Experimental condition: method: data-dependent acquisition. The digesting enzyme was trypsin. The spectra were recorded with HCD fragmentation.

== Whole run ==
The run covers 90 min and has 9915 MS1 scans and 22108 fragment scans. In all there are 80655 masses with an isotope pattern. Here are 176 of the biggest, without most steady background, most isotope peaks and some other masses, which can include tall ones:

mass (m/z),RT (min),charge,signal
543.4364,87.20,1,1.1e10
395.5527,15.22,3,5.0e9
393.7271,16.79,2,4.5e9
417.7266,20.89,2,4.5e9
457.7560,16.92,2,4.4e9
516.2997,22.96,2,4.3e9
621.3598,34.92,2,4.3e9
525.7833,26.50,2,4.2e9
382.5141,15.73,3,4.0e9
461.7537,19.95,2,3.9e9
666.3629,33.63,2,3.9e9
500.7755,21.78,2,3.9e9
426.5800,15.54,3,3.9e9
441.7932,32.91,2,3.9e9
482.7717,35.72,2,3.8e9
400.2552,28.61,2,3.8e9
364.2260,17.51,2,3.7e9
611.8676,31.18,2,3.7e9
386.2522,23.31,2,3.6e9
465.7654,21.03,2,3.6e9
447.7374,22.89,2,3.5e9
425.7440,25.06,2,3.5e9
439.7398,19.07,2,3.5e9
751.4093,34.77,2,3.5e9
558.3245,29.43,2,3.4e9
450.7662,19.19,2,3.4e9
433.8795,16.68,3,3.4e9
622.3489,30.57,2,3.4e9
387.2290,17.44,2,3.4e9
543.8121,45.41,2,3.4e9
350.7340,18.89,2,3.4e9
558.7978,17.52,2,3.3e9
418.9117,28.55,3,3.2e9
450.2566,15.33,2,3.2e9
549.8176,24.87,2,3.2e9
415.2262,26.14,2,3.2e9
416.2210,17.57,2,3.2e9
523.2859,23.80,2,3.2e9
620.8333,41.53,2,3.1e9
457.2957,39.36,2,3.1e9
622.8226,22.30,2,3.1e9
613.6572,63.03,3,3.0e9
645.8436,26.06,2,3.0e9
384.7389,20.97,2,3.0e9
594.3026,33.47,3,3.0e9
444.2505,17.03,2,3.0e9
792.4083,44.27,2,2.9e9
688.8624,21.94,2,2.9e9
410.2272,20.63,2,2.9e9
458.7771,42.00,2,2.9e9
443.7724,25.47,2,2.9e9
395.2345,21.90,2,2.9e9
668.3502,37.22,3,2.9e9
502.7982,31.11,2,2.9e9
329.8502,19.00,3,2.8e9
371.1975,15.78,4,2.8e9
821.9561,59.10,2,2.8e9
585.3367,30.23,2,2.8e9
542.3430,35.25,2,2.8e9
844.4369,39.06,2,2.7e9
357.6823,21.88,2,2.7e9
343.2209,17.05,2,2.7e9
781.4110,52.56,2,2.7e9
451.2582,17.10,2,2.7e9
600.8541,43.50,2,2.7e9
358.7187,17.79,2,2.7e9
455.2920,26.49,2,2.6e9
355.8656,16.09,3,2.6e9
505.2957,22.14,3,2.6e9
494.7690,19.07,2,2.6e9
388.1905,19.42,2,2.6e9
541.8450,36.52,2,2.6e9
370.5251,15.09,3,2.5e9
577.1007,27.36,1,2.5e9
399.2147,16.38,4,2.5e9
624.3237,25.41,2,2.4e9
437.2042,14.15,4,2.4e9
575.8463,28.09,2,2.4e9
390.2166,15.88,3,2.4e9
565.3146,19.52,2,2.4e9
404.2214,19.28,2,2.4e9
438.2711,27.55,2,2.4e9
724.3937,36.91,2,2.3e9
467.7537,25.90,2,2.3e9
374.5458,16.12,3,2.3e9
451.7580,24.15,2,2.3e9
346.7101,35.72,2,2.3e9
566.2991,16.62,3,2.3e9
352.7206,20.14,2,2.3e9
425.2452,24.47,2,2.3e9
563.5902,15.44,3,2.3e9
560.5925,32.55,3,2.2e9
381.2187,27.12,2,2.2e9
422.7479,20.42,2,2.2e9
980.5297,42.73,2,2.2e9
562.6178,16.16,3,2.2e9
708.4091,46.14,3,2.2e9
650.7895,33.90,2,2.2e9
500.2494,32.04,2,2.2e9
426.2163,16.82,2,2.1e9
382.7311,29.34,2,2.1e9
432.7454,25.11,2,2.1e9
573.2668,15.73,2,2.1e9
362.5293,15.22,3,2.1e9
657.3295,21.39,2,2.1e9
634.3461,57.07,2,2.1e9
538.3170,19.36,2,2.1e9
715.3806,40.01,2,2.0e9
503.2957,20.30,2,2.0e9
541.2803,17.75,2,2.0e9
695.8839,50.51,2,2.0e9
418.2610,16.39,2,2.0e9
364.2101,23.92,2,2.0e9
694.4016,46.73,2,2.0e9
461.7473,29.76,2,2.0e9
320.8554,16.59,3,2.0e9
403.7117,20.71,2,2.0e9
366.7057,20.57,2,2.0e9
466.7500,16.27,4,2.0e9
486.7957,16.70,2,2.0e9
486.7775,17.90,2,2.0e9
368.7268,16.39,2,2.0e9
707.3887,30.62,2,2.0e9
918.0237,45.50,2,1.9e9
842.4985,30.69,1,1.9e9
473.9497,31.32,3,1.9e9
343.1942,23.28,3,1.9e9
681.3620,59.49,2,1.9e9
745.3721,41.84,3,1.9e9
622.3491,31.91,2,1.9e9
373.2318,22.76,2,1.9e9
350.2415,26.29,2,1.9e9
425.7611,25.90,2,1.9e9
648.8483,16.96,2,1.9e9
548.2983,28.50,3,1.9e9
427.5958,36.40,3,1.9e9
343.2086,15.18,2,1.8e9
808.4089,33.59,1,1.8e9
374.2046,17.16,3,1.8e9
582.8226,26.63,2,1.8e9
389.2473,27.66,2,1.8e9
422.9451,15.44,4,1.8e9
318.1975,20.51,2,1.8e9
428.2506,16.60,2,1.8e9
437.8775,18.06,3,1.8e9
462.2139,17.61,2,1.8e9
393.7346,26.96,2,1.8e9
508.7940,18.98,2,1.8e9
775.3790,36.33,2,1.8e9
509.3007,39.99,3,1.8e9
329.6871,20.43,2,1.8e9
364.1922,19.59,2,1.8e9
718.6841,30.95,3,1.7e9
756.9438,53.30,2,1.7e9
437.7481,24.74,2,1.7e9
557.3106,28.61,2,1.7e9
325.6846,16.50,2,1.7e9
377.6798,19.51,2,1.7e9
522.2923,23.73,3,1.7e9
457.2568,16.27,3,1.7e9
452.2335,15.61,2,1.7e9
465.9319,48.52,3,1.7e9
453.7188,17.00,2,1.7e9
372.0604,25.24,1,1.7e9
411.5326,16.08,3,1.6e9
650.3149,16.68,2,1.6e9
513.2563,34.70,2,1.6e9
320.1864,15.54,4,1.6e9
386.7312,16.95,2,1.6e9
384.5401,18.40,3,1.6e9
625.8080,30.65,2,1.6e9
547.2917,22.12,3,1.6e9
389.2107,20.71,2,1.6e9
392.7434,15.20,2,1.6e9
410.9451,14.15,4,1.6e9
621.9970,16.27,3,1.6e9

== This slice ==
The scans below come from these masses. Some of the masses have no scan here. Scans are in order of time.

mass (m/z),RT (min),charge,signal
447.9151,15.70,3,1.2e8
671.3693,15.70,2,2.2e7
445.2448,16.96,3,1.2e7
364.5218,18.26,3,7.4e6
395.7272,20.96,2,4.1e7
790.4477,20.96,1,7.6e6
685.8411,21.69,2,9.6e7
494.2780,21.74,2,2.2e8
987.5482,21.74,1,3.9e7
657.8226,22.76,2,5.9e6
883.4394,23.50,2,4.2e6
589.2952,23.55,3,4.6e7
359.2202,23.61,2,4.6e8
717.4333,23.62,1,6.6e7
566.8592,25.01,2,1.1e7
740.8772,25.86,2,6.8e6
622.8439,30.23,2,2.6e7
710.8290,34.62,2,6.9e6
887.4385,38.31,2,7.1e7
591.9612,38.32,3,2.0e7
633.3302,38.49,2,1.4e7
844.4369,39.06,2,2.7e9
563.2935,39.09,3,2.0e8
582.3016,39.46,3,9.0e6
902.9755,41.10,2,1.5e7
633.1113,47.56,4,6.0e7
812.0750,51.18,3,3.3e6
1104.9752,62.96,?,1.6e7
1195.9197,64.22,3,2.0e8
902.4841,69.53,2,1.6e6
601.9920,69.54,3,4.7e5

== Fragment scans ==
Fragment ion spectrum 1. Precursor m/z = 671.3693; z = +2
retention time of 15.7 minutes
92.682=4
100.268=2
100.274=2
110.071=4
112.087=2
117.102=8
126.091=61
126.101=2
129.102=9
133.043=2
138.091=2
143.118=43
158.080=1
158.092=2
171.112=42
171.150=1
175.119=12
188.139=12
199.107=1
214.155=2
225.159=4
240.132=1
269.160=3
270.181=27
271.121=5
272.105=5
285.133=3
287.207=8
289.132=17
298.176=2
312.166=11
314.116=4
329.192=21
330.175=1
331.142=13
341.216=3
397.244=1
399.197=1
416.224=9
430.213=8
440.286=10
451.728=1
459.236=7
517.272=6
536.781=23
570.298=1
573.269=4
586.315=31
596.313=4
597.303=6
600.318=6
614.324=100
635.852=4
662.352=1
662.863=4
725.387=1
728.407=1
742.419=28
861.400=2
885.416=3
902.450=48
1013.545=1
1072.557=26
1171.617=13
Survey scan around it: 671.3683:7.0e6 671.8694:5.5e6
What each peak is: 112.087 is immonium R-NH3 | 126.091 is immonium K(ac)-NH3 | 133.043 is immonium C(cam) | 143.118 is a2 | 158.092 is y1-NH3 | 171.112 is b2 | 175.119 is y1 | 199.107 is internal PT | 270.181 is b3 | 289.132 is internal C[+57.0215]K | 312.166 is y3-NH3 | 329.192 is y3 | 331.142 is internal K[+42.0106]C[+57.0215] | 399.197 is y4-NH3 | 416.224 is y4 | 430.213 is internal VK[+42.0106]C[+57.0215] | 440.286 is b4 | 451.728 is y8^2 | 459.236 is internal K[+42.0106]C[+57.0215]K | 517.272 is y5 | 536.781 is y9^2 | 586.315 is y10^2 | 596.313 is y6-H2O | 597.303 is y6-NH3 | 600.318 is b5 | 614.324 is y6 | 635.852 is y11^2 | 725.387 is y7-NH3 | 728.407 is b6 | 742.419 is y7 | 885.416 is y8-NH3 | 902.450 is y8 | 1013.545 is b9 | 1072.557 is y9 | 1171.617 is y10
Proposed sequence: AVVK[+42.0106]C[+57.0215]KPTSPGR - confident

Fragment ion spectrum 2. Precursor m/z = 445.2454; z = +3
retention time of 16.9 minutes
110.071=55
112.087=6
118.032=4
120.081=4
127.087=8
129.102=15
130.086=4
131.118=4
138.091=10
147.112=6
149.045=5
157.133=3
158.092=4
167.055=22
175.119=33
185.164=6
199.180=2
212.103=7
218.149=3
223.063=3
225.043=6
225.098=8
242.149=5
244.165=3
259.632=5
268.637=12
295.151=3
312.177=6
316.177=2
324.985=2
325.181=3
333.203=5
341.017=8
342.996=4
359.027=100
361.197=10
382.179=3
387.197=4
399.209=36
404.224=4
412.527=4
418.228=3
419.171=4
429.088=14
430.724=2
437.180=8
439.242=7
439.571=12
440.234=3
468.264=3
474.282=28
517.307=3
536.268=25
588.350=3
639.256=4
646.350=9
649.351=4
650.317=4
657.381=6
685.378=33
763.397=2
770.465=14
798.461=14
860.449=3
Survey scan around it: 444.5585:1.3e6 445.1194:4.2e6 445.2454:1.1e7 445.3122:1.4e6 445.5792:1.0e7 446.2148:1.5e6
What each peak is: 110.071 is immonium H | 112.087 is immonium R-NH3 | 120.081 is immonium F | 158.092 is y1-NH3 | 175.119 is y1 | 212.103 is internal PN | 225.098 is internal HS | 259.632 is y4-H2O^2 | 268.637 is y4^2 | 295.151 is y2-NH3 | 312.177 is y2 | 316.177 is y5-H2O^2 | 325.181 is y5^2 | 333.203 is a2 | 361.197 is b2 | 382.179 is y3-NH3 | 399.209 is y3 | 430.724 is y7^2 | 439.242 is precursor-H2O^3 | 439.571 is precursor-NH3^3 | 468.264 is b7^2 | 474.282 is b3 | 536.268 is y4 | 649.351 is y5 | 657.381 is a5 | 685.378 is b5 | 763.397 is y6 | 770.465 is a6 | 798.461 is b6 | 860.449 is y7
Proposed sequence: [+57.0215]-RFLPNLHSHR - leaning

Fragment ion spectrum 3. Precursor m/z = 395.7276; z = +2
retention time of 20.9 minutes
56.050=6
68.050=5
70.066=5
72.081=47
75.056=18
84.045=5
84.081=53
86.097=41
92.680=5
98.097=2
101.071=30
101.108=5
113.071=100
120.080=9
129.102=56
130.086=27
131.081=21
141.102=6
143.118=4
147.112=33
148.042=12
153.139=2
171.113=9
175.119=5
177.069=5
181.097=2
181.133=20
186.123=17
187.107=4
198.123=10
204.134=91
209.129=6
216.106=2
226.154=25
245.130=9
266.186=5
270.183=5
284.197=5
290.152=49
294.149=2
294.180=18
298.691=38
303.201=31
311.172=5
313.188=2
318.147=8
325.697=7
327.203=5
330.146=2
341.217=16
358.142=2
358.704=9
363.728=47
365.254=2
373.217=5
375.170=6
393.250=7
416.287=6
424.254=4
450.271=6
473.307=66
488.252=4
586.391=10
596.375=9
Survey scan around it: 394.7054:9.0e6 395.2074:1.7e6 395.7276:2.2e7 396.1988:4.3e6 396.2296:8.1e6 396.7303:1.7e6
What each peak is: 72.081 is immonium V | 84.081 is immonium K-NH3 | 86.097 is immonium L/I | 101.108 is immonium K | 129.102 is y1-H2O | 130.086 is y1-NH3 | 147.112 is y1 | 177.069 is a1 | 186.123 is y2-H2O | 187.107 is y2-NH3 | 204.134 is y2 | 270.183 is internal GLV | 284.197 is internal IGL | 290.152 is a2 | 303.201 is y3 | 311.172 is b3-CH4SO | 318.147 is b2 | 327.203 is internal GLVG | 363.728 is precursor-CH4SO^2 | 375.170 is b3 | 416.287 is y4 | 424.254 is b4-CH4SO | 473.307 is y5 | 488.252 is b4 | 586.391 is y6
Proposed sequence: [+57.0215]-M[+15.9949]IGLVGK - fairly confident

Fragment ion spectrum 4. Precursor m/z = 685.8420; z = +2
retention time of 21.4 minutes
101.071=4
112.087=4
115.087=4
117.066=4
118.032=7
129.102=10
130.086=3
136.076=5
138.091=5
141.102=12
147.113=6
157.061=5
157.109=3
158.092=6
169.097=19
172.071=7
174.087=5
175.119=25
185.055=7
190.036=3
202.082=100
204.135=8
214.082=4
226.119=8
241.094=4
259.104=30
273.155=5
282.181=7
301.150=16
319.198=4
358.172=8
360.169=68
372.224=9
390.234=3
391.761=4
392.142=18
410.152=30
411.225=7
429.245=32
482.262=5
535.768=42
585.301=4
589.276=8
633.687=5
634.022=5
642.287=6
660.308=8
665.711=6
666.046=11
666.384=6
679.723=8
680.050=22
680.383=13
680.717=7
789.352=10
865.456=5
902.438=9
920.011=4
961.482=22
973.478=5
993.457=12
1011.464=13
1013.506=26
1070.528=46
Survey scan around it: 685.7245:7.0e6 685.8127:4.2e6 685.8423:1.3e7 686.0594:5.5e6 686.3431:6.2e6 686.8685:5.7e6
What each peak is: none
Proposed sequence: unknown

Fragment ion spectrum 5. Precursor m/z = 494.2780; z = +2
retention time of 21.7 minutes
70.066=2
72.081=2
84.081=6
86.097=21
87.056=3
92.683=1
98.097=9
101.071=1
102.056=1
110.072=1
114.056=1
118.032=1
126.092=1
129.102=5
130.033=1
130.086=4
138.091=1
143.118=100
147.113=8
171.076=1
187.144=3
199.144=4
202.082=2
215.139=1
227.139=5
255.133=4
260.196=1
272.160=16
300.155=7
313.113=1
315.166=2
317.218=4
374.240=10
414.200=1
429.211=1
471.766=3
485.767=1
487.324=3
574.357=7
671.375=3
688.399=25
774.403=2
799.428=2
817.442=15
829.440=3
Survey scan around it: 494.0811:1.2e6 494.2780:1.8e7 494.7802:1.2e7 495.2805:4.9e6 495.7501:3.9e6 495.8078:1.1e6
What each peak is: 84.081 is immonium K-NH3 | 86.097 is immonium L/I | 87.056 is immonium N | 102.056 is immonium E | 129.102 is y1-H2O | 130.086 is y1-NH3 | 143.118 is a1 | 147.113 is y1 | 202.082 is internal NS | 260.196 is y2 | 272.160 is a2 | 300.155 is b2 | 315.166 is internal NSL | 317.218 is y3 | 374.240 is y4 | 414.200 is b3 | 485.767 is precursor-NH3^2 | 487.324 is y5 | 574.357 is y6 | 671.375 is y7-NH3 | 688.399 is y7 | 799.428 is y8-H2O | 817.442 is y8
Proposed sequence: [+57.0215]-LENSLGGIK - fairly confident

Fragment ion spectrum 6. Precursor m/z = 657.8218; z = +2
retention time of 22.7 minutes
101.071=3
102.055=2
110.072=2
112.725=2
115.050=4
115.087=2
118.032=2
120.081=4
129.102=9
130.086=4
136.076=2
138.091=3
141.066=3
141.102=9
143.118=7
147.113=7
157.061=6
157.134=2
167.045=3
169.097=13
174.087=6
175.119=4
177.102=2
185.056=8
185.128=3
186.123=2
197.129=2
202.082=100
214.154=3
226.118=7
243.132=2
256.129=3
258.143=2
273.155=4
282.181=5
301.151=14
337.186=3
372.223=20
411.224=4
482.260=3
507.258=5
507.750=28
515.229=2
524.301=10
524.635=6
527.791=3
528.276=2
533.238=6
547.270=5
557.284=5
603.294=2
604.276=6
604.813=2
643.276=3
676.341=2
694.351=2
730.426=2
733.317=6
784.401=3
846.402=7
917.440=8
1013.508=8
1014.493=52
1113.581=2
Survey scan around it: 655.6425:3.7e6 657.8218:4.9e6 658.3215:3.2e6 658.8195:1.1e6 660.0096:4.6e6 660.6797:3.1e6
What each peak is: 102.055 is immonium E | 129.102 is y1-H2O | 130.086 is y1-NH3 | 141.102 is internal PA-CO | 147.113 is y1 | 157.134 is internal AL-CO | 169.097 is internal PA | 174.087 is a2 | 185.056 is b2-NH3 | 185.128 is internal AL | 197.129 is internal VP | 202.082 is b2 | 243.132 is internal LE | 258.143 is y2-H2O | 273.155 is a3 | 282.181 is internal PAL | 301.151 is b3 | 411.224 is internal PALE | 482.260 is internal PALEA | 507.750 is y9^2 | 515.229 is y4-H2O | 533.238 is y4 | 557.284 is y10^2 | 604.276 is y5 | 733.317 is y6 | 846.402 is y7 | 917.440 is y8 | 1014.493 is y9
Proposed sequence: SNVPALEAC[+57.0215]PQ[+0.9840]K - fairly confident

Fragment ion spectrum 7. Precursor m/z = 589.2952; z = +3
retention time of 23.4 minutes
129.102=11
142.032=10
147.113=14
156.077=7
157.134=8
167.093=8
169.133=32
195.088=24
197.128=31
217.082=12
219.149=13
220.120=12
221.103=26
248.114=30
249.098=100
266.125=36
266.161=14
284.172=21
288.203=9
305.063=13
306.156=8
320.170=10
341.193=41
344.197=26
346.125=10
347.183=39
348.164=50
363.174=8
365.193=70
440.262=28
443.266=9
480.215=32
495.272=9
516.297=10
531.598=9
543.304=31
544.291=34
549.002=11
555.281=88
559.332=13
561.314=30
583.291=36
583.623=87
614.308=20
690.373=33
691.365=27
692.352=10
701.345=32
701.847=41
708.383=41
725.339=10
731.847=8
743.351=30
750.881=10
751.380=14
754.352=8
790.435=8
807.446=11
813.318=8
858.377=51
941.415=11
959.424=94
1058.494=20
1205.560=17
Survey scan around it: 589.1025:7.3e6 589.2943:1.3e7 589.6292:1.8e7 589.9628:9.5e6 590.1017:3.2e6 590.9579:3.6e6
What each peak is: 129.102 is y1-H2O | 147.113 is y1 | 167.093 is internal GH-CO | 169.133 is internal VP-CO | 195.088 is internal GH | 197.128 is internal VP | 248.114 is b2-H2O | 249.098 is b2-NH3 | 266.125 is b2 | 266.161 is y2-H2O | 284.172 is y2 | 306.156 is y5-NH3^2 | 341.193 is y3 | 344.197 is internal PVF | 347.183 is b3-H2O | 348.164 is b3-NH3 | 365.193 is b3 | 440.262 is y4 | 443.266 is internal VPVF | 480.215 is y8^2 | 543.304 is b5-H2O | 544.291 is b5-NH3 | 561.314 is b5 | 583.291 is precursor-H2O^3 | 583.623 is precursor-NH3^3 | 690.373 is b6-H2O | 701.345 is y12^2 | 701.847 is y12^2+i | 708.383 is b6 | 750.881 is y13^2 | 751.380 is y13^2+i | 807.446 is b7 | 941.415 is y8-H2O | 959.424 is y8 | 1058.494 is y9 | 1205.560 is y10
Proposed sequence: QHVPVFVSDEM[+57.0215]VGHK - doubtful; or QHVPVFVSDE[+57.0215]MVGHK - doubtful; or QHVPVFVSD[+57.0215]EMVGHK - doubtful
Too few site-determining ions to place the modification firmly.

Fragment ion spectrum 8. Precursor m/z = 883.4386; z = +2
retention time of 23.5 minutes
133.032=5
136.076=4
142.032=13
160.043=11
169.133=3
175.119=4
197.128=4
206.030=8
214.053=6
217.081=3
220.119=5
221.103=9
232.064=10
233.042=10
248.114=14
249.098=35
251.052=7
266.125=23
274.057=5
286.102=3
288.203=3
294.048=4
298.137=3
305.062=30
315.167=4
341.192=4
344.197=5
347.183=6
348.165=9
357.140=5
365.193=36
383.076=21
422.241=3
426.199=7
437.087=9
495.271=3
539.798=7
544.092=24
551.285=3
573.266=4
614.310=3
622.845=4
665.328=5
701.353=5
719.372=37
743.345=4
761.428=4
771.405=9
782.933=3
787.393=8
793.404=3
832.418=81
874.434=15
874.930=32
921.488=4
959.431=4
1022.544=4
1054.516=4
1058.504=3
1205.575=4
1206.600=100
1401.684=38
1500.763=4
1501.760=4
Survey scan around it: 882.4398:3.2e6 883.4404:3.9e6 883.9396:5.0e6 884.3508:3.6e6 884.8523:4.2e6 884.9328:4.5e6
What each peak is: 248.114 is b2-H2O | 249.098 is b2-NH3 | 266.125 is b2 | 341.192 is y3 | 344.197 is internal PVF | 347.183 is b3-H2O | 348.165 is b3-NH3 | 365.193 is b3 | 701.353 is y12^2 | 874.434 is precursor-H2O^2 | 874.930 is precursor-NH3^2 | 959.431 is y8 | 1058.504 is y9 | 1205.575 is y10 | 1401.684 is y12 | 1500.763 is y13 | 1501.760 is y13+i
Proposed sequence: QHVPVFVSDEM[+57.0215]VGHK - doubtful; or QHVPVFVSDEMVGH[+57.0215]K - doubtful; or QHVPVFVSD[+57.0215]EMVGHK - doubtful; or QHVPVFVSDE[+57.0215]MVGHK - doubtful
Too few site-determining ions to place the modification firmly.

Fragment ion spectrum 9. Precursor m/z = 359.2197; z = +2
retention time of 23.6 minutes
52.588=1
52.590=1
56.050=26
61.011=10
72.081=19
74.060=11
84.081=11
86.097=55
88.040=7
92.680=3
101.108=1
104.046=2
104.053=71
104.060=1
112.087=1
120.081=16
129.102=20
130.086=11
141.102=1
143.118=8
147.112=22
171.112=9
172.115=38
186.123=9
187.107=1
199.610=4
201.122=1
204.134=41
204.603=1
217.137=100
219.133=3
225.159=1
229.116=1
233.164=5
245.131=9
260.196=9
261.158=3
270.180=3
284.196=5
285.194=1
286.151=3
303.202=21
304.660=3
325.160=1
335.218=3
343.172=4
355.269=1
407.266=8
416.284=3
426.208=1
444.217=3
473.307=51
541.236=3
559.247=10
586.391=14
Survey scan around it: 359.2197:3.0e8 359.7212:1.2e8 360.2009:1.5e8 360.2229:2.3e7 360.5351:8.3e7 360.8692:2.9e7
Against scan 3, the neutral mass is about 73.02 Da lighter. Recurring here: scan 3's y1, y2, y3, y4, y5 and y6. Moved by the same mass: that scan's b2 to 245.131.
What each peak is: 72.081 is immonium V | 84.081 is immonium K-NH3 | 86.097 is immonium L/I | 101.108 is immonium K | 104.053 is immonium M | 129.102 is y1-H2O | 130.086 is y1-NH3 | 143.118 is internal IG-CO | 147.112 is y1 | 171.112 is internal IG | 186.123 is y2-H2O | 187.107 is y2-NH3 | 204.134 is y2 | 217.137 is a2 | 245.131 is b2 | 270.180 is internal GLV | 284.196 is internal IGL | 285.194 is y3-H2O | 303.202 is y3 | 416.284 is y4 | 473.307 is y5 | 586.391 is y6
Proposed sequence: MIGLVGK - confident
Probably mixed in: REGTDLFLK/3 at m/z 360.20, with 260.196 is y2 | 286.151 is b2 | 343.172 is b3 | 407.266 is y3 | 444.217 is b4 | 559.247 is b5

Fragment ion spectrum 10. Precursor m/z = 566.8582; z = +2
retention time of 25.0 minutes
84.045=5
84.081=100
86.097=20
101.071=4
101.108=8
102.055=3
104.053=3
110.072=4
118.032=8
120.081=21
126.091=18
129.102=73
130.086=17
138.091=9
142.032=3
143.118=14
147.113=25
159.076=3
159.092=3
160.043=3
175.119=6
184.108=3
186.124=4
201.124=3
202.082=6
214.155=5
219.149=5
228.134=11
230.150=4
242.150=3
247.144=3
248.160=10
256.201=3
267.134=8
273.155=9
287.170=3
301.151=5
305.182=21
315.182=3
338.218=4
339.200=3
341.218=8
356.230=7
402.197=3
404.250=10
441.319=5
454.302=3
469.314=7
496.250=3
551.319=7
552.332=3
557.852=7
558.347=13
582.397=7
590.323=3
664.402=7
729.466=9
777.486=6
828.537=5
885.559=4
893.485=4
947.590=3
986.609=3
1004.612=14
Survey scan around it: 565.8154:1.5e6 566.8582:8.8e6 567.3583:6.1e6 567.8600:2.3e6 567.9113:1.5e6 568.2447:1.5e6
What each peak is: 84.081 is immonium K-NH3 | 86.097 is immonium L/I | 101.108 is a1 | 120.081 is immonium F | 126.091 is immonium K(ac)-NH3 | 129.102 is y1-H2O | 130.086 is y1-NH3 | 143.118 is immonium K(ac) | 147.113 is y1 | 159.076 is internal GT | 186.124 is b2 | 219.149 is internal FV-CO | 228.134 is internal GK[+42.0106] | 230.150 is y2-H2O | 247.144 is internal FV | 248.160 is y2 | 287.170 is y3-H2O | 305.182 is y3 | 338.218 is b3-H2O | 339.200 is b3-NH3 | 341.218 is internal GK[+42.0106]I | 356.230 is b3 | 404.250 is y4 | 441.319 is a4 | 454.302 is internal GK[+42.0106]IL | 469.314 is b4 | 551.319 is y5 | 557.852 is precursor-H2O^2 | 558.347 is precursor-NH3^2 | 582.397 is b5 | 664.402 is y6 | 729.466 is b6 | 777.486 is y7 | 828.537 is b7 | 885.559 is b8 | 947.590 is y8 | 986.609 is b9 | 1004.612 is y9
Proposed sequence: KGK[+42.0106]ILFVGTK - fairly confident

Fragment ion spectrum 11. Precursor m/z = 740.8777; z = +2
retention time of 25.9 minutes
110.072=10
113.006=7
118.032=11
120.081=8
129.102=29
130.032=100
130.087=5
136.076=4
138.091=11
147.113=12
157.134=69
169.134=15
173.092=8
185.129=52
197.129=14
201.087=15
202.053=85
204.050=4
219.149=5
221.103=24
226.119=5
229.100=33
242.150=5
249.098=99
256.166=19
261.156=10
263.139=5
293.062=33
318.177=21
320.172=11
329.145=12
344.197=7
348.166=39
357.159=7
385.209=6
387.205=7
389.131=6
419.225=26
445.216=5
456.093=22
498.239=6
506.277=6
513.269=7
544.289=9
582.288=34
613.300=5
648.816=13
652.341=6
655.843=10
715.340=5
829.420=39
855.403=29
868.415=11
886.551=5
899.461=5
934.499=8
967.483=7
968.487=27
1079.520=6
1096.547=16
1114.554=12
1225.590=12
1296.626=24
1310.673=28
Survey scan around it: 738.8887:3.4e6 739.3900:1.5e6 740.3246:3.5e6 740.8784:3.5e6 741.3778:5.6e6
What each peak is: none
Proposed sequence: none found

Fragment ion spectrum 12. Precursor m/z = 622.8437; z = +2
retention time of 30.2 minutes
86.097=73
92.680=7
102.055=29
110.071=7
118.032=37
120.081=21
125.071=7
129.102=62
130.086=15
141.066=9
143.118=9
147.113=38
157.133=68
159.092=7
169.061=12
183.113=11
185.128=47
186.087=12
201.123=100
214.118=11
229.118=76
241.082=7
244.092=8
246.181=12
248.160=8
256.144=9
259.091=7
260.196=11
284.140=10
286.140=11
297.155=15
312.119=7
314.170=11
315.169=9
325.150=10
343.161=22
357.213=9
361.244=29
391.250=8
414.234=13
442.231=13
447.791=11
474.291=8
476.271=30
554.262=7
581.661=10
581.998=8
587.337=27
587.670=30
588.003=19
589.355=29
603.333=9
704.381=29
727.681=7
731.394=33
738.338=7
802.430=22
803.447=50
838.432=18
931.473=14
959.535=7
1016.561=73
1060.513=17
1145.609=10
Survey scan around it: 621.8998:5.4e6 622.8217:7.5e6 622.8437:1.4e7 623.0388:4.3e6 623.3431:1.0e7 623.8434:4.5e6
What each peak is: 86.097 is immonium L/I | 102.055 is immonium E | 129.102 is y1-H2O | 130.086 is y1-NH3 | 147.113 is y1 | 201.123 is a2 | 214.118 is internal GGV | 229.118 is b2 | 244.092 is internal EGG | 260.196 is y2 | 286.140 is b3 | 314.170 is internal VVD | 315.169 is a4 | 325.150 is b4-H2O | 343.161 is b4 | 361.244 is y3 | 414.234 is a5 | 442.231 is b5 | 476.271 is y4 | 589.355 is y5 | 704.381 is y6 | 803.447 is y7 | 959.535 is y9 | 1016.561 is y10 | 1145.609 is y11
Proposed sequence: VEGGVVDLN[+0.9840]TLK - confident

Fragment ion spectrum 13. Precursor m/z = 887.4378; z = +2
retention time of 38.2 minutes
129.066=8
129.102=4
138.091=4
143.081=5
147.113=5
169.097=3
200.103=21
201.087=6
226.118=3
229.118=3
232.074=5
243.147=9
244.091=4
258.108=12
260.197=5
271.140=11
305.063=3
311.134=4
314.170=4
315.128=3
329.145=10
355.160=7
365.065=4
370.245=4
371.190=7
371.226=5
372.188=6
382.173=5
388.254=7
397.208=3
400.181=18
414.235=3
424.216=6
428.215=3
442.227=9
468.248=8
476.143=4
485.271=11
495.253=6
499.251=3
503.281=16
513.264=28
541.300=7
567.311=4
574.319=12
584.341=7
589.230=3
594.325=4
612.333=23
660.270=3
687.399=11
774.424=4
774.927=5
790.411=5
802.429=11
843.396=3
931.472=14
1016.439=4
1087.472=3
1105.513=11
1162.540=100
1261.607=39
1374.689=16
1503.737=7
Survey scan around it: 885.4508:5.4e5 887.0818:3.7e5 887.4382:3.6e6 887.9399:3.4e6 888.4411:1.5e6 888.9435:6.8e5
What each peak is: none
Proposed sequence: no confident match

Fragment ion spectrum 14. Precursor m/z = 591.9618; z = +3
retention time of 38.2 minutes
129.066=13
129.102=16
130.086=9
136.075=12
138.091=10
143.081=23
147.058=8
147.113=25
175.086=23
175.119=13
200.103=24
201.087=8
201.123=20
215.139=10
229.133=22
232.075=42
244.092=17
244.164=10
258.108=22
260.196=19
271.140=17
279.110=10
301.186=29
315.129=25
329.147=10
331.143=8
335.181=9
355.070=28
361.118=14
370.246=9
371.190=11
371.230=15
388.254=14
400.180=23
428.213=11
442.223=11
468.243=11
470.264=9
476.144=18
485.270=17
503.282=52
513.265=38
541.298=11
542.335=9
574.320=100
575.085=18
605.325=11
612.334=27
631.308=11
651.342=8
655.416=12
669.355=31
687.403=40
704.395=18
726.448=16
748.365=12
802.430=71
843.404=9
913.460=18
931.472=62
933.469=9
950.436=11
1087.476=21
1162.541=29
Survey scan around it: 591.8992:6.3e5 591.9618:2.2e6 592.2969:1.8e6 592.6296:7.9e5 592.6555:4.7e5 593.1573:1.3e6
What each peak is: none
Proposed sequence: no reliable match

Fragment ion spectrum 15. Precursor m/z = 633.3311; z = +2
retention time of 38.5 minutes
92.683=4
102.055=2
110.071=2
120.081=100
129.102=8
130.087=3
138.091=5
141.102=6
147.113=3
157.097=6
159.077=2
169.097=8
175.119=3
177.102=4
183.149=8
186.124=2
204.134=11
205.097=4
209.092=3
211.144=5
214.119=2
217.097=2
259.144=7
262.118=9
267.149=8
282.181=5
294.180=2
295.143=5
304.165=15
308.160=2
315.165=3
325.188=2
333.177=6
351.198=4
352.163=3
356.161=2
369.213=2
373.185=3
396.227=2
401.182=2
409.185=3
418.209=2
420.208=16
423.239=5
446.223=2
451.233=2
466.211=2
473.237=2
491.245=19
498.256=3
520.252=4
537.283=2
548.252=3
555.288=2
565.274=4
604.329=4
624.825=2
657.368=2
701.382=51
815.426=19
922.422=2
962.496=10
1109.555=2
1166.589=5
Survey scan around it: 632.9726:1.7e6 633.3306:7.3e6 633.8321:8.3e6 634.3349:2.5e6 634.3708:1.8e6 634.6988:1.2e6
What each peak is: 120.081 is immonium F | 129.102 is a2 | 130.087 is y1-NH3 | 147.113 is y1 | 157.097 is b2 | 159.077 is internal AS | 177.102 is internal GF-CO | 183.149 is internal PI-CO | 205.097 is internal GF | 211.144 is internal PI | 262.118 is internal FN | 267.149 is internal FF-CO | 282.181 is internal PIA | 295.143 is internal FF | 304.165 is b3 | 315.165 is y2-H2O | 325.188 is internal NPI | 333.177 is y2 | 351.198 is y6^2 | 352.163 is internal GFF | 369.213 is internal PIAS | 396.227 is internal NPIA | 409.185 is internal FFN | 420.208 is y3 | 423.239 is a4 | 451.233 is b4 | 466.211 is internal GFFN | 473.237 is y4-H2O | 491.245 is y4 | 537.283 is a5 | 548.252 is b5-NH3 | 555.288 is y9^2 | 565.274 is b5 | 604.329 is y5 | 701.382 is y6 | 815.426 is y7 | 962.496 is y8 | 1109.555 is y9 | 1166.589 is y10
Proposed sequence: VGFFNPIASE[+57.0215]K - leaning

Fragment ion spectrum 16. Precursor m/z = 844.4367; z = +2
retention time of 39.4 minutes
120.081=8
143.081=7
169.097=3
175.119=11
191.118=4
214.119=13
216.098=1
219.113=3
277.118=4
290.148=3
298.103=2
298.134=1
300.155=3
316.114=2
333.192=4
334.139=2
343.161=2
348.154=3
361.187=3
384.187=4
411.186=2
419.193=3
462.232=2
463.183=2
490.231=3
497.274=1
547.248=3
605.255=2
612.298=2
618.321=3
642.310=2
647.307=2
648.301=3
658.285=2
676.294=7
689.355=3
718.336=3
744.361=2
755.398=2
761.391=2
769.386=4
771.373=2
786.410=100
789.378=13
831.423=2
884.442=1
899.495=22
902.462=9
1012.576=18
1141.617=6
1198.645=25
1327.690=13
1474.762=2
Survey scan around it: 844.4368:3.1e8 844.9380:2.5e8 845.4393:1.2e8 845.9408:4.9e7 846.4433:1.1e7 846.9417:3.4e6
What each peak is: 120.081 is immonium F | 143.081 is b2 | 169.097 is internal PA | 175.119 is y1 | 191.118 is internal AF-CO | 214.119 is b3 | 216.098 is internal SQ | 219.113 is internal AF | 277.118 is internal FE | 290.148 is y2 | 298.103 is internal EGE-H2O | 300.155 is internal GEL | 316.114 is internal EGE | 333.192 is a4 | 334.139 is internal FEG | 348.154 is internal AFE | 361.187 is b4 | 384.187 is internal PASQ | 419.193 is internal AAFE | 462.232 is a5 | 463.183 is internal FEGE | 490.231 is b5 | 497.274 is internal PASQI | 547.248 is b6 | 612.298 is internal PASQID | 618.321 is y5 | 648.301 is a7 | 658.285 is b7-H2O | 676.294 is b7 | 689.355 is y6 | 769.386 is y7-NH3 | 771.373 is b8-H2O | 786.410 is y7 | 789.378 is b8 | 899.495 is y8 | 902.462 is b9 | 1012.576 is y9 | 1141.617 is y10 | 1198.645 is y11 | 1327.690 is y12 | 1474.762 is y13
Proposed sequence: AAAFEGELIPASQIDR - confident

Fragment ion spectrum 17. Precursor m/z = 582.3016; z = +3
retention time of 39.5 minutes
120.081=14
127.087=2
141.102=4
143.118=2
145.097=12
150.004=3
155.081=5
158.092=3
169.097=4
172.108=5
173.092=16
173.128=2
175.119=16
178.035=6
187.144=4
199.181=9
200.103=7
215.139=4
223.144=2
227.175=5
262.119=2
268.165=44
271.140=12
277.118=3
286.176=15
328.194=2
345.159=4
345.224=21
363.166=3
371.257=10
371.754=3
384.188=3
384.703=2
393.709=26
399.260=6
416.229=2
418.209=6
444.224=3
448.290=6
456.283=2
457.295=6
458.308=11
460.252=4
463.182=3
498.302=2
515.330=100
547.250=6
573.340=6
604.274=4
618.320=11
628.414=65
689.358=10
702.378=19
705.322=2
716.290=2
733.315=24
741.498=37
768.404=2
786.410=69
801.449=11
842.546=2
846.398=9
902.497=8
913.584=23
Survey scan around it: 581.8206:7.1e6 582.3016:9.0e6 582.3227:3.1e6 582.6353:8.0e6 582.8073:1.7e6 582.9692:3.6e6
Against scan 16, this peptide measures about 57.02 Da heavier. Shared peaks include scan 16's y1, y5, y6 and y7. Moved by the same mass: scan 16's b2 to 200.103, b3 to 271.140, b4 to 418.209, b5 to 547.250, b6 to 604.274.
What each peak is: 120.081 is immonium F | 158.092 is y1-NH3 | 172.108 is a2 | 175.119 is y1 | 200.103 is b2 | 271.140 is b3 | 384.188 is internal PASQ | 384.703 is y7-H2O^2 | 393.709 is y7^2 | 418.209 is b4 | 463.182 is internal FEGE | 547.250 is b5 | 604.274 is b6 | 618.320 is y5 | 689.358 is y6 | 705.322 is a7 | 733.315 is b7 | 768.404 is y7-H2O | 786.410 is y7 | 846.398 is b8
Proposed sequence: [+57.0215]-AAAFEGELIPASQIDR - leaning

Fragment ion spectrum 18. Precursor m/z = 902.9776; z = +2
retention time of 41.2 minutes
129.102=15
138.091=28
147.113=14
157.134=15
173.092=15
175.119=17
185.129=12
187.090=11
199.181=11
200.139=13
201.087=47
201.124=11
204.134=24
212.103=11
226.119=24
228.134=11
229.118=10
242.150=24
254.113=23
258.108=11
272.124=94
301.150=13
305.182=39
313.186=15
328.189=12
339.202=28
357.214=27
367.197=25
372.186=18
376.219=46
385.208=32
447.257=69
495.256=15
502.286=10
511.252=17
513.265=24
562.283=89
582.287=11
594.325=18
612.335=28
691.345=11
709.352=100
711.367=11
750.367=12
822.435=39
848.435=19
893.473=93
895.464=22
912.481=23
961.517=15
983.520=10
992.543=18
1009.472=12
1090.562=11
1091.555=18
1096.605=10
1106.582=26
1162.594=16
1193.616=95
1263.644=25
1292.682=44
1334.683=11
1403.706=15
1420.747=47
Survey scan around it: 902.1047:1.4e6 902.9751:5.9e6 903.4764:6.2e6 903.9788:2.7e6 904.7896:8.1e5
What each peak is: 129.102 is y1-H2O | 147.113 is y1 | 157.134 is internal AI-CO | 173.092 is a2 | 185.129 is internal AI | 200.139 is internal QV-CO | 201.087 is b2 | 204.134 is y2 | 228.134 is internal QV | 242.150 is internal IQ | 254.113 is b3-H2O | 258.108 is internal N[+0.9840]AA | 272.124 is b3 | 301.150 is internal VSN | 305.182 is y3 | 313.186 is internal AIQ | 357.214 is a4 | 367.197 is b4-H2O | 372.186 is internal SNVA | 376.219 is y4 | 385.208 is b4 | 447.257 is y5 | 495.256 is b5-H2O | 513.265 is b5 | 562.283 is y6 | 594.325 is b6-H2O | 612.335 is b6 | 691.345 is y7-H2O | 709.352 is y7 | 822.435 is y8 | 893.473 is y9 | 912.481 is b9 | 983.520 is b10 | 992.543 is y10 | 1096.605 is b11 | 1106.582 is y11 | 1193.616 is y12 | 1292.682 is y13 | 1403.706 is y14-NH3 | 1420.747 is y14
Proposed sequence: EAAIQVSNVAIFN[+0.9840]AATGK - confident

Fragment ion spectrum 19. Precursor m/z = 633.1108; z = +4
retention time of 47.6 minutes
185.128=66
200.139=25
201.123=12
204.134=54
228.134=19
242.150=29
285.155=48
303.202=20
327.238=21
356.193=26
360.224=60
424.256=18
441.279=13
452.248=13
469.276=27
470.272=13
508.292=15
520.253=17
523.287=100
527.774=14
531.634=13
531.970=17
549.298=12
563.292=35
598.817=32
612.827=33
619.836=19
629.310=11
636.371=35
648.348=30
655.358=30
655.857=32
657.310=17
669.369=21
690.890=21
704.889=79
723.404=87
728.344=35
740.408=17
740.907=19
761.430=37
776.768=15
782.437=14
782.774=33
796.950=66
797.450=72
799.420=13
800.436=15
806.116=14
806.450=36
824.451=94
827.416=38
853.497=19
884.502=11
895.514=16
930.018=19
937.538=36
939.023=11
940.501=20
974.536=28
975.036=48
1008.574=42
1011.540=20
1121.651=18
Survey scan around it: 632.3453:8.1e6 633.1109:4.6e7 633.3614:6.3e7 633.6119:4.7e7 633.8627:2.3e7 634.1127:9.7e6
What each peak is: 185.128 is b2 | 200.139 is internal IN-CO | 201.123 is internal SI | 204.134 is y2 | 228.134 is internal IN | 242.150 is b3 | 285.155 is internal GIN | 303.202 is y3 | 356.193 is internal AGIN | 360.224 is y4 | 441.279 is a5 | 452.248 is b5-NH3 | 469.276 is b5 | 520.253 is internal PDHK[+42.0106] | 523.287 is y5 | 531.634 is b15^3 | 531.970 is b15^3+i | 619.836 is b11^2 | 636.371 is y6 | 655.358 is b12^2 | 655.857 is b12^2+i | 657.310 is internal PDHK[+42.0106]H | 704.889 is b13^2 | 723.404 is y7 | 728.344 is internal PDHK[+42.0106]HA | 761.430 is b14^2 | 782.437 is y22^3 | 782.774 is y22^3+i | 796.950 is b15^2 | 797.450 is b15^2+i | 806.116 is y23^3 | 806.450 is y23^3+i | 824.451 is y8 | 853.497 is b16^2 | 937.538 is y9 | 939.023 is b18-NH3^2 | 974.536 is y18^2 | 975.036 is y18^2+i | 1008.574 is y10 | 1121.651 is y11
Proposed sequence: IAGINIPDHK[+42.0106]HAVIALTSIYGVGK - fairly confident

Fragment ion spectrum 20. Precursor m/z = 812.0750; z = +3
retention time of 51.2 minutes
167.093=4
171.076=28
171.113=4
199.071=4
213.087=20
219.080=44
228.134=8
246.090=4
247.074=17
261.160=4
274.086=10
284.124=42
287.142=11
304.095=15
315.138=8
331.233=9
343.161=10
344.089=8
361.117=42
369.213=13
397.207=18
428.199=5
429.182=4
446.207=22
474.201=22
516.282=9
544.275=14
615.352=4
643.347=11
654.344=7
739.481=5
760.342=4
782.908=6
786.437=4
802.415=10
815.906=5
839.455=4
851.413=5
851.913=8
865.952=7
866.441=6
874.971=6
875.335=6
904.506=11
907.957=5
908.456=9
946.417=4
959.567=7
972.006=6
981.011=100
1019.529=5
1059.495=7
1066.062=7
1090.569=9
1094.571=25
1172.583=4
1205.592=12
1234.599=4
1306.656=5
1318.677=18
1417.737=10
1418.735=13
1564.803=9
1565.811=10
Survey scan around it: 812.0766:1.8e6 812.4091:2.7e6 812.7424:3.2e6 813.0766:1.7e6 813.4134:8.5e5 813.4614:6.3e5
What each peak is: 171.113 is internal GL | 213.087 is internal PD | 219.080 is a2 | 228.134 is internal GGL | 246.090 is internal MGG | 247.074 is b2 | 261.160 is internal LF | 284.124 is internal PDA | 304.095 is b3 | 331.233 is y3 | 361.117 is b4 | 397.207 is internal LPDA | 446.207 is a5 | 474.201 is b5 | 544.275 is internal PDALF | 643.347 is internal PDALFV | 782.908 is y13^2 | 839.455 is y14^2 | 865.952 is y15-H2O^2 | 874.971 is y15^2 | 904.506 is y7 | 972.006 is y17-H2O^2 | 981.011 is y17^2 | 1019.529 is y8 | 1066.062 is y19^2 | 1090.569 is y9 | 1094.571 is y20^2 | 1205.592 is y10 | 1318.677 is y11 | 1417.737 is y12 | 1418.735 is y12+i | 1564.803 is y13 | 1565.811 is y13+i
Proposed sequence: DMGGLPDALFVIDADH[+57.0215]EHIAIK - doubtful; or DMGGLPDALFVIDADHEH[+57.0215]IAIK - doubtful; or DMGGLPDALFVIDADHE[+57.0215]HIAIK - doubtful
Too few site-determining ions to place the modification firmly.

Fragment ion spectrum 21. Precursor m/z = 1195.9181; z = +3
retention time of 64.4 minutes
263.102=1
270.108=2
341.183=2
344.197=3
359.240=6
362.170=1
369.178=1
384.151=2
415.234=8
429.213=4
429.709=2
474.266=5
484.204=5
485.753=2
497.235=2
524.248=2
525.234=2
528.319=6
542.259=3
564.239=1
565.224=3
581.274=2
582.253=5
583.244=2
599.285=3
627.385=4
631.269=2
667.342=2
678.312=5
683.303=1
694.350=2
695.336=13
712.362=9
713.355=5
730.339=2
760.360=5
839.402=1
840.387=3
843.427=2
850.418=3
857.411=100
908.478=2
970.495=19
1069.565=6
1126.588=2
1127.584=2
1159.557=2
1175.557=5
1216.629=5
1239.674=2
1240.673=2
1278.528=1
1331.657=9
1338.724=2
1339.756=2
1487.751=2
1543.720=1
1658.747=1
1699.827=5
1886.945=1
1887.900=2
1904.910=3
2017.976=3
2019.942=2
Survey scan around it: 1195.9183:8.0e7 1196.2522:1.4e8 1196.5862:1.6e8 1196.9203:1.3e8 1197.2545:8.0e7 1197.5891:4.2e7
What each peak is: 270.108 is internal PDG | 344.197 is internal PVF | 359.240 is y3 | 369.178 is internal PDGV | 384.151 is internal NPDG | 415.234 is internal PVFA | 429.213 is y8^2 | 474.266 is y4 | 484.204 is internal PDGVD | 485.753 is y9^2 | 524.248 is b5-H2O | 525.234 is b5-NH3 | 528.319 is internal PVFAI | 542.259 is b5 | 581.274 is b6-H2O | 582.253 is b6-NH3 | 599.285 is b6 | 627.385 is internal PVFAIV | 694.350 is b7-H2O | 695.336 is b7-NH3 | 712.362 is b7 | 760.360 is y7 | 839.402 is y8-H2O | 840.387 is y8-NH3 | 857.411 is y8 | 908.478 is b9 | 970.495 is y9 | 1069.565 is y10 | 1126.588 is b11 | 1127.584 is b11+i | 1239.674 is b12 | 1240.673 is b12+i
Proposed sequence: EANNLGIPVFAIVDTN[+0.9840]SNPDGVDYVIPGNDDAIR - tentative; or EANNLGIPVFAIVDTNSN[+0.9840]PDGVDYVIPGNDDAIR - doubtful; or EANNLGIPVFAIVDTNSNPDGVDYVIPGNDDAIR picked at isotope +1 - doubtful

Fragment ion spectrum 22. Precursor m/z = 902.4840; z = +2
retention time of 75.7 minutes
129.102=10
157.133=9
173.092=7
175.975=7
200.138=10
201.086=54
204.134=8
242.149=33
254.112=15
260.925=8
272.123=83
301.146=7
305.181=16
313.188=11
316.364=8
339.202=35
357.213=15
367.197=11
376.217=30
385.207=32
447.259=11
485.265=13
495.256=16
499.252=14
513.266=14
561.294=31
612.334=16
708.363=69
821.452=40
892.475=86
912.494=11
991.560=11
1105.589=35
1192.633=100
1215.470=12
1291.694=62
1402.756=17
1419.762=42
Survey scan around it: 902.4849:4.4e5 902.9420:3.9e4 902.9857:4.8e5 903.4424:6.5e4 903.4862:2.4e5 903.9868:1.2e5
Compared with scan 18, this peptide measures about 0.99 Da lighter. The peaks in common include scan 18's b4, b5, b6, b9, y2, y3, y4 and y5. Moved by the same mass: scan 18's y6 to 561.294, y7 to 708.363, y8 to 821.452, y9 to 892.475, y10 to 991.560.
What each peak is: 129.102 is y1-H2O | 173.092 is a2 | 201.086 is b2 | 204.134 is y2 | 242.149 is internal IQ | 254.112 is b3-H2O | 272.123 is b3 | 305.181 is y3 | 313.188 is internal AIQ | 357.213 is a4 | 367.197 is b4-H2O | 376.217 is y4 | 385.207 is b4 | 447.259 is y5 | 495.256 is b5-H2O | 513.266 is b5 | 561.294 is y6 | 612.334 is b6 | 708.363 is y7 | 821.452 is y8 | 892.475 is y9 | 912.494 is b9 | 991.560 is y10 | 1105.589 is y11 | 1192.633 is y12 | 1291.694 is y13 | 1419.762 is y14
Proposed sequence: EAAIQVSNVAIFNAATGK - confident

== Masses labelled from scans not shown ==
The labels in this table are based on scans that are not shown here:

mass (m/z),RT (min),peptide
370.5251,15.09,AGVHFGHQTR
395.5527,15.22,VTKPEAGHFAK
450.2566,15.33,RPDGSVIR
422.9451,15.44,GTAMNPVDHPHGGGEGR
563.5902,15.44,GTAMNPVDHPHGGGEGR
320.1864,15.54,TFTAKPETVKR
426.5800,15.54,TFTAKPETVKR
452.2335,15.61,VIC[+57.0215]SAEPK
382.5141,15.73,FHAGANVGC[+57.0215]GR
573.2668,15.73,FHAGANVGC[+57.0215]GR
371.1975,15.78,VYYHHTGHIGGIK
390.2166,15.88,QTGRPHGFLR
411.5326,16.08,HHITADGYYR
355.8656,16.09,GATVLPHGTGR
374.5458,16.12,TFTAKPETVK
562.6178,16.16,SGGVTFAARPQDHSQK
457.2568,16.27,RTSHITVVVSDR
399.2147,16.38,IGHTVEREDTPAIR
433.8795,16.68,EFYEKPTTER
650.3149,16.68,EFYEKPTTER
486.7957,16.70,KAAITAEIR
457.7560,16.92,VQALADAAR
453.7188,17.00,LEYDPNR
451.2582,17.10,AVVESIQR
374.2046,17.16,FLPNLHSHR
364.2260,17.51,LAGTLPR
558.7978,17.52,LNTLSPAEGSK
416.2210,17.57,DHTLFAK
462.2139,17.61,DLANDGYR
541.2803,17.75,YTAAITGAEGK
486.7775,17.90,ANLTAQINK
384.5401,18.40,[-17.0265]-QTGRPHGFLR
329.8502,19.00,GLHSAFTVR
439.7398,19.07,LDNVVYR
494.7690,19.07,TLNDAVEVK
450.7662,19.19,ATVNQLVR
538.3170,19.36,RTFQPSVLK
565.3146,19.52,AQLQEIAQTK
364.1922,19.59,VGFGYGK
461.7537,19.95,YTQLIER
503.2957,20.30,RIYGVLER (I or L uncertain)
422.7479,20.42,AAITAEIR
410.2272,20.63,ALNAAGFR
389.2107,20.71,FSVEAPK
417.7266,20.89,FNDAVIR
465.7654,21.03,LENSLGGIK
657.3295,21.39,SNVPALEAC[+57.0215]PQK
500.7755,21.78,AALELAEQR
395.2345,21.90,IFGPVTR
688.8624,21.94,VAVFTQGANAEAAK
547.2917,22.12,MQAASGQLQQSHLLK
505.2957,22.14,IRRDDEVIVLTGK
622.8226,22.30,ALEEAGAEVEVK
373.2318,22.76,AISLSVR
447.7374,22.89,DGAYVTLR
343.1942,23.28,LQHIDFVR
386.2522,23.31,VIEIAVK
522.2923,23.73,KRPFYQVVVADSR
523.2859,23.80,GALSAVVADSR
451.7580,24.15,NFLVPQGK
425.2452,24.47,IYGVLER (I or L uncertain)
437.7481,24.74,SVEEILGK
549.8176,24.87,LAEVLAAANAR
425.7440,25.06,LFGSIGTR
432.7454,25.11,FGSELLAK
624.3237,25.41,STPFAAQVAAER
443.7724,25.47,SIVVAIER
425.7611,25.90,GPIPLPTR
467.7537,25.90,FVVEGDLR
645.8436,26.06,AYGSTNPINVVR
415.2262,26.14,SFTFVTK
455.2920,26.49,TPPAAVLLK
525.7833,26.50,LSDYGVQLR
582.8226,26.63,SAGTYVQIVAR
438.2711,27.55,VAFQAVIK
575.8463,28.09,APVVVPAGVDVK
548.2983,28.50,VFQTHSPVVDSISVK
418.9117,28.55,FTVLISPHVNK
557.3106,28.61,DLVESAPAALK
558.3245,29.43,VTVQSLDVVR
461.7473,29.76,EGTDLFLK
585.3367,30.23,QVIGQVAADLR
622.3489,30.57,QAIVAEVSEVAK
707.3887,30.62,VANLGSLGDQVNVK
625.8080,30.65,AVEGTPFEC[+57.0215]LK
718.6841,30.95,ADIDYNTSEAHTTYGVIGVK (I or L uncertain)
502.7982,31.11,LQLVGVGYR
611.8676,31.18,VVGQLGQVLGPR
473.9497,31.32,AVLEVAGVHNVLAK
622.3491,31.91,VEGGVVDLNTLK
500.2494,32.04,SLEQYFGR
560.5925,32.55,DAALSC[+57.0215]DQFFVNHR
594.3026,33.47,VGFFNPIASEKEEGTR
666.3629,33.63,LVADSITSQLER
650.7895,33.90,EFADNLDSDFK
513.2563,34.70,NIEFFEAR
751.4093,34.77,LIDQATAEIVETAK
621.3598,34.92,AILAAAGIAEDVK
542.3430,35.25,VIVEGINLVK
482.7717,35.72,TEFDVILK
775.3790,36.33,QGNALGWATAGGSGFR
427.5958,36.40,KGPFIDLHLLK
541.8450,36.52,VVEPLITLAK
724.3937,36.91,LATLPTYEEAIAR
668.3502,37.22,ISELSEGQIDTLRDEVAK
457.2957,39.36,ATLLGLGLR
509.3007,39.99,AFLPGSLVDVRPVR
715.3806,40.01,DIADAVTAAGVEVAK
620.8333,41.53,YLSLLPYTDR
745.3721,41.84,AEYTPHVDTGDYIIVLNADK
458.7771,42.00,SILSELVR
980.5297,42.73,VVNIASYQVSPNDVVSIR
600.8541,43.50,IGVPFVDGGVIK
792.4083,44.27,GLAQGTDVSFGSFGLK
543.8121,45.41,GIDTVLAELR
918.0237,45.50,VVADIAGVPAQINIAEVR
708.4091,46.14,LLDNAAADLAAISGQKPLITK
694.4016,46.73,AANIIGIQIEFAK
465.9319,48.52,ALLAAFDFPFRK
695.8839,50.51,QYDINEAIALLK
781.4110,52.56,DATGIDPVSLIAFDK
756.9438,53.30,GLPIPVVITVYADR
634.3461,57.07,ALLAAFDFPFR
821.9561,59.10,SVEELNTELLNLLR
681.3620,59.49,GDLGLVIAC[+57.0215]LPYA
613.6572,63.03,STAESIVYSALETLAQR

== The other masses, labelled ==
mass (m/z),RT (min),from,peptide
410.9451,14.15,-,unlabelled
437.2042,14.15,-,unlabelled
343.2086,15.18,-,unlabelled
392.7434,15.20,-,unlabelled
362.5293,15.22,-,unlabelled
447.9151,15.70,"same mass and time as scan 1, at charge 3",AVVK[+42.0106]C[+57.0215]KPTSPGR
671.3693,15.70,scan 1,AVVK[+42.0106]C[+57.0215]KPTSPGR
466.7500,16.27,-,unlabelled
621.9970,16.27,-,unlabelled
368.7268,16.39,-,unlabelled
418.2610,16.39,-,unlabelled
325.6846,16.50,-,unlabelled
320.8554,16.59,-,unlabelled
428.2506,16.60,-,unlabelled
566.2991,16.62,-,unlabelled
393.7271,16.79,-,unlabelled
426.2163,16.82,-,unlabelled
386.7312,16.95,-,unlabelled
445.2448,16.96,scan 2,[+57.0215]-RFLPNLHSHR (uncertain)
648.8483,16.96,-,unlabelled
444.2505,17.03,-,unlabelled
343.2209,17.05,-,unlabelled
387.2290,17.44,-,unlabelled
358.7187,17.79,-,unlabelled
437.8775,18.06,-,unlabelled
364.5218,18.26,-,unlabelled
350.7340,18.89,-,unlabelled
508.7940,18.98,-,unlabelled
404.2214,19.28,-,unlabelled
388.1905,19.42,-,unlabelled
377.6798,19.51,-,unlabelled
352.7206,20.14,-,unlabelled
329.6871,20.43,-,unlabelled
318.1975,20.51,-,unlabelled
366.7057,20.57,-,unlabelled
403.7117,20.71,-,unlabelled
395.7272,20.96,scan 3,[+57.0215]-M[+15.9949]IGLVGK
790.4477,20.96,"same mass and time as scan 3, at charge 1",[+57.0215]-M[+15.9949]IGLVGK
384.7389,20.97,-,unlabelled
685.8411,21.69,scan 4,unlabelled
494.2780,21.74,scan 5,[+57.0215]-LENSLGGIK
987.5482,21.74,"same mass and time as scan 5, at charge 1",[+57.0215]-LENSLGGIK
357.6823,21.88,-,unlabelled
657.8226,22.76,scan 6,SNVPALEAC[+57.0215]PQ[+0.9840]K
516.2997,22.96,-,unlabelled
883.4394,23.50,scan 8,QHVPVFVSDEM[+57.0215]VGHK (only a guess)
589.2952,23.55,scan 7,QHVPVFVSDEM[+57.0215]VGHK (only a guess)
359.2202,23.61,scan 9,MIGLVGK
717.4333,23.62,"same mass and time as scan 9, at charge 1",MIGLVGK
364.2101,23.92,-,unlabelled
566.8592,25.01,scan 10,KGK[+42.0106]ILFVGTK
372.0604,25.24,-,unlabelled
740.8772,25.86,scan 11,unlabelled
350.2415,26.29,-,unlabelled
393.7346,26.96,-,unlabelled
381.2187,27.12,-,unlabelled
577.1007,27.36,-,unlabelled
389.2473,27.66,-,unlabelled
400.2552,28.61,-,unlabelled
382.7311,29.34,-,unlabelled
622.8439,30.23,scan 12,VEGGVVDLN[+0.9840]TLK
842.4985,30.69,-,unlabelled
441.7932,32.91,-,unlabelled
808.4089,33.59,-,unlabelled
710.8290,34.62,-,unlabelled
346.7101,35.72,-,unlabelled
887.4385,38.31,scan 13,unlabelled
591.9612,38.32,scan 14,unlabelled
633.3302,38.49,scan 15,VGFFNPIASE[+57.0215]K (uncertain)
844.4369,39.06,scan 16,AAAFEGELIPASQIDR
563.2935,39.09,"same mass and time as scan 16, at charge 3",AAAFEGELIPASQIDR
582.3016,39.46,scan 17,[+57.0215]-AAAFEGELIPASQIDR (uncertain)
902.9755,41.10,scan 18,EAAIQVSNVAIFN[+0.9840]AATGK
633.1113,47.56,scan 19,IAGINIPDHK[+42.0106]HAVIALTSIYGVGK
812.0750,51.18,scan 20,DMGGLPDALFVIDADH[+57.0215]EHIAIK (only a guess)
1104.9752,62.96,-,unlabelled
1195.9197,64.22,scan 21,EANNLGIPVFAIVDTN[+0.9840]SNPDGVDYVIPGNDDAIR (only a guess)
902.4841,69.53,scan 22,EAAIQVSNVAIFNAATGK
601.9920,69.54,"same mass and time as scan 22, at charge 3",EAAIQVSNVAIFNAATGK
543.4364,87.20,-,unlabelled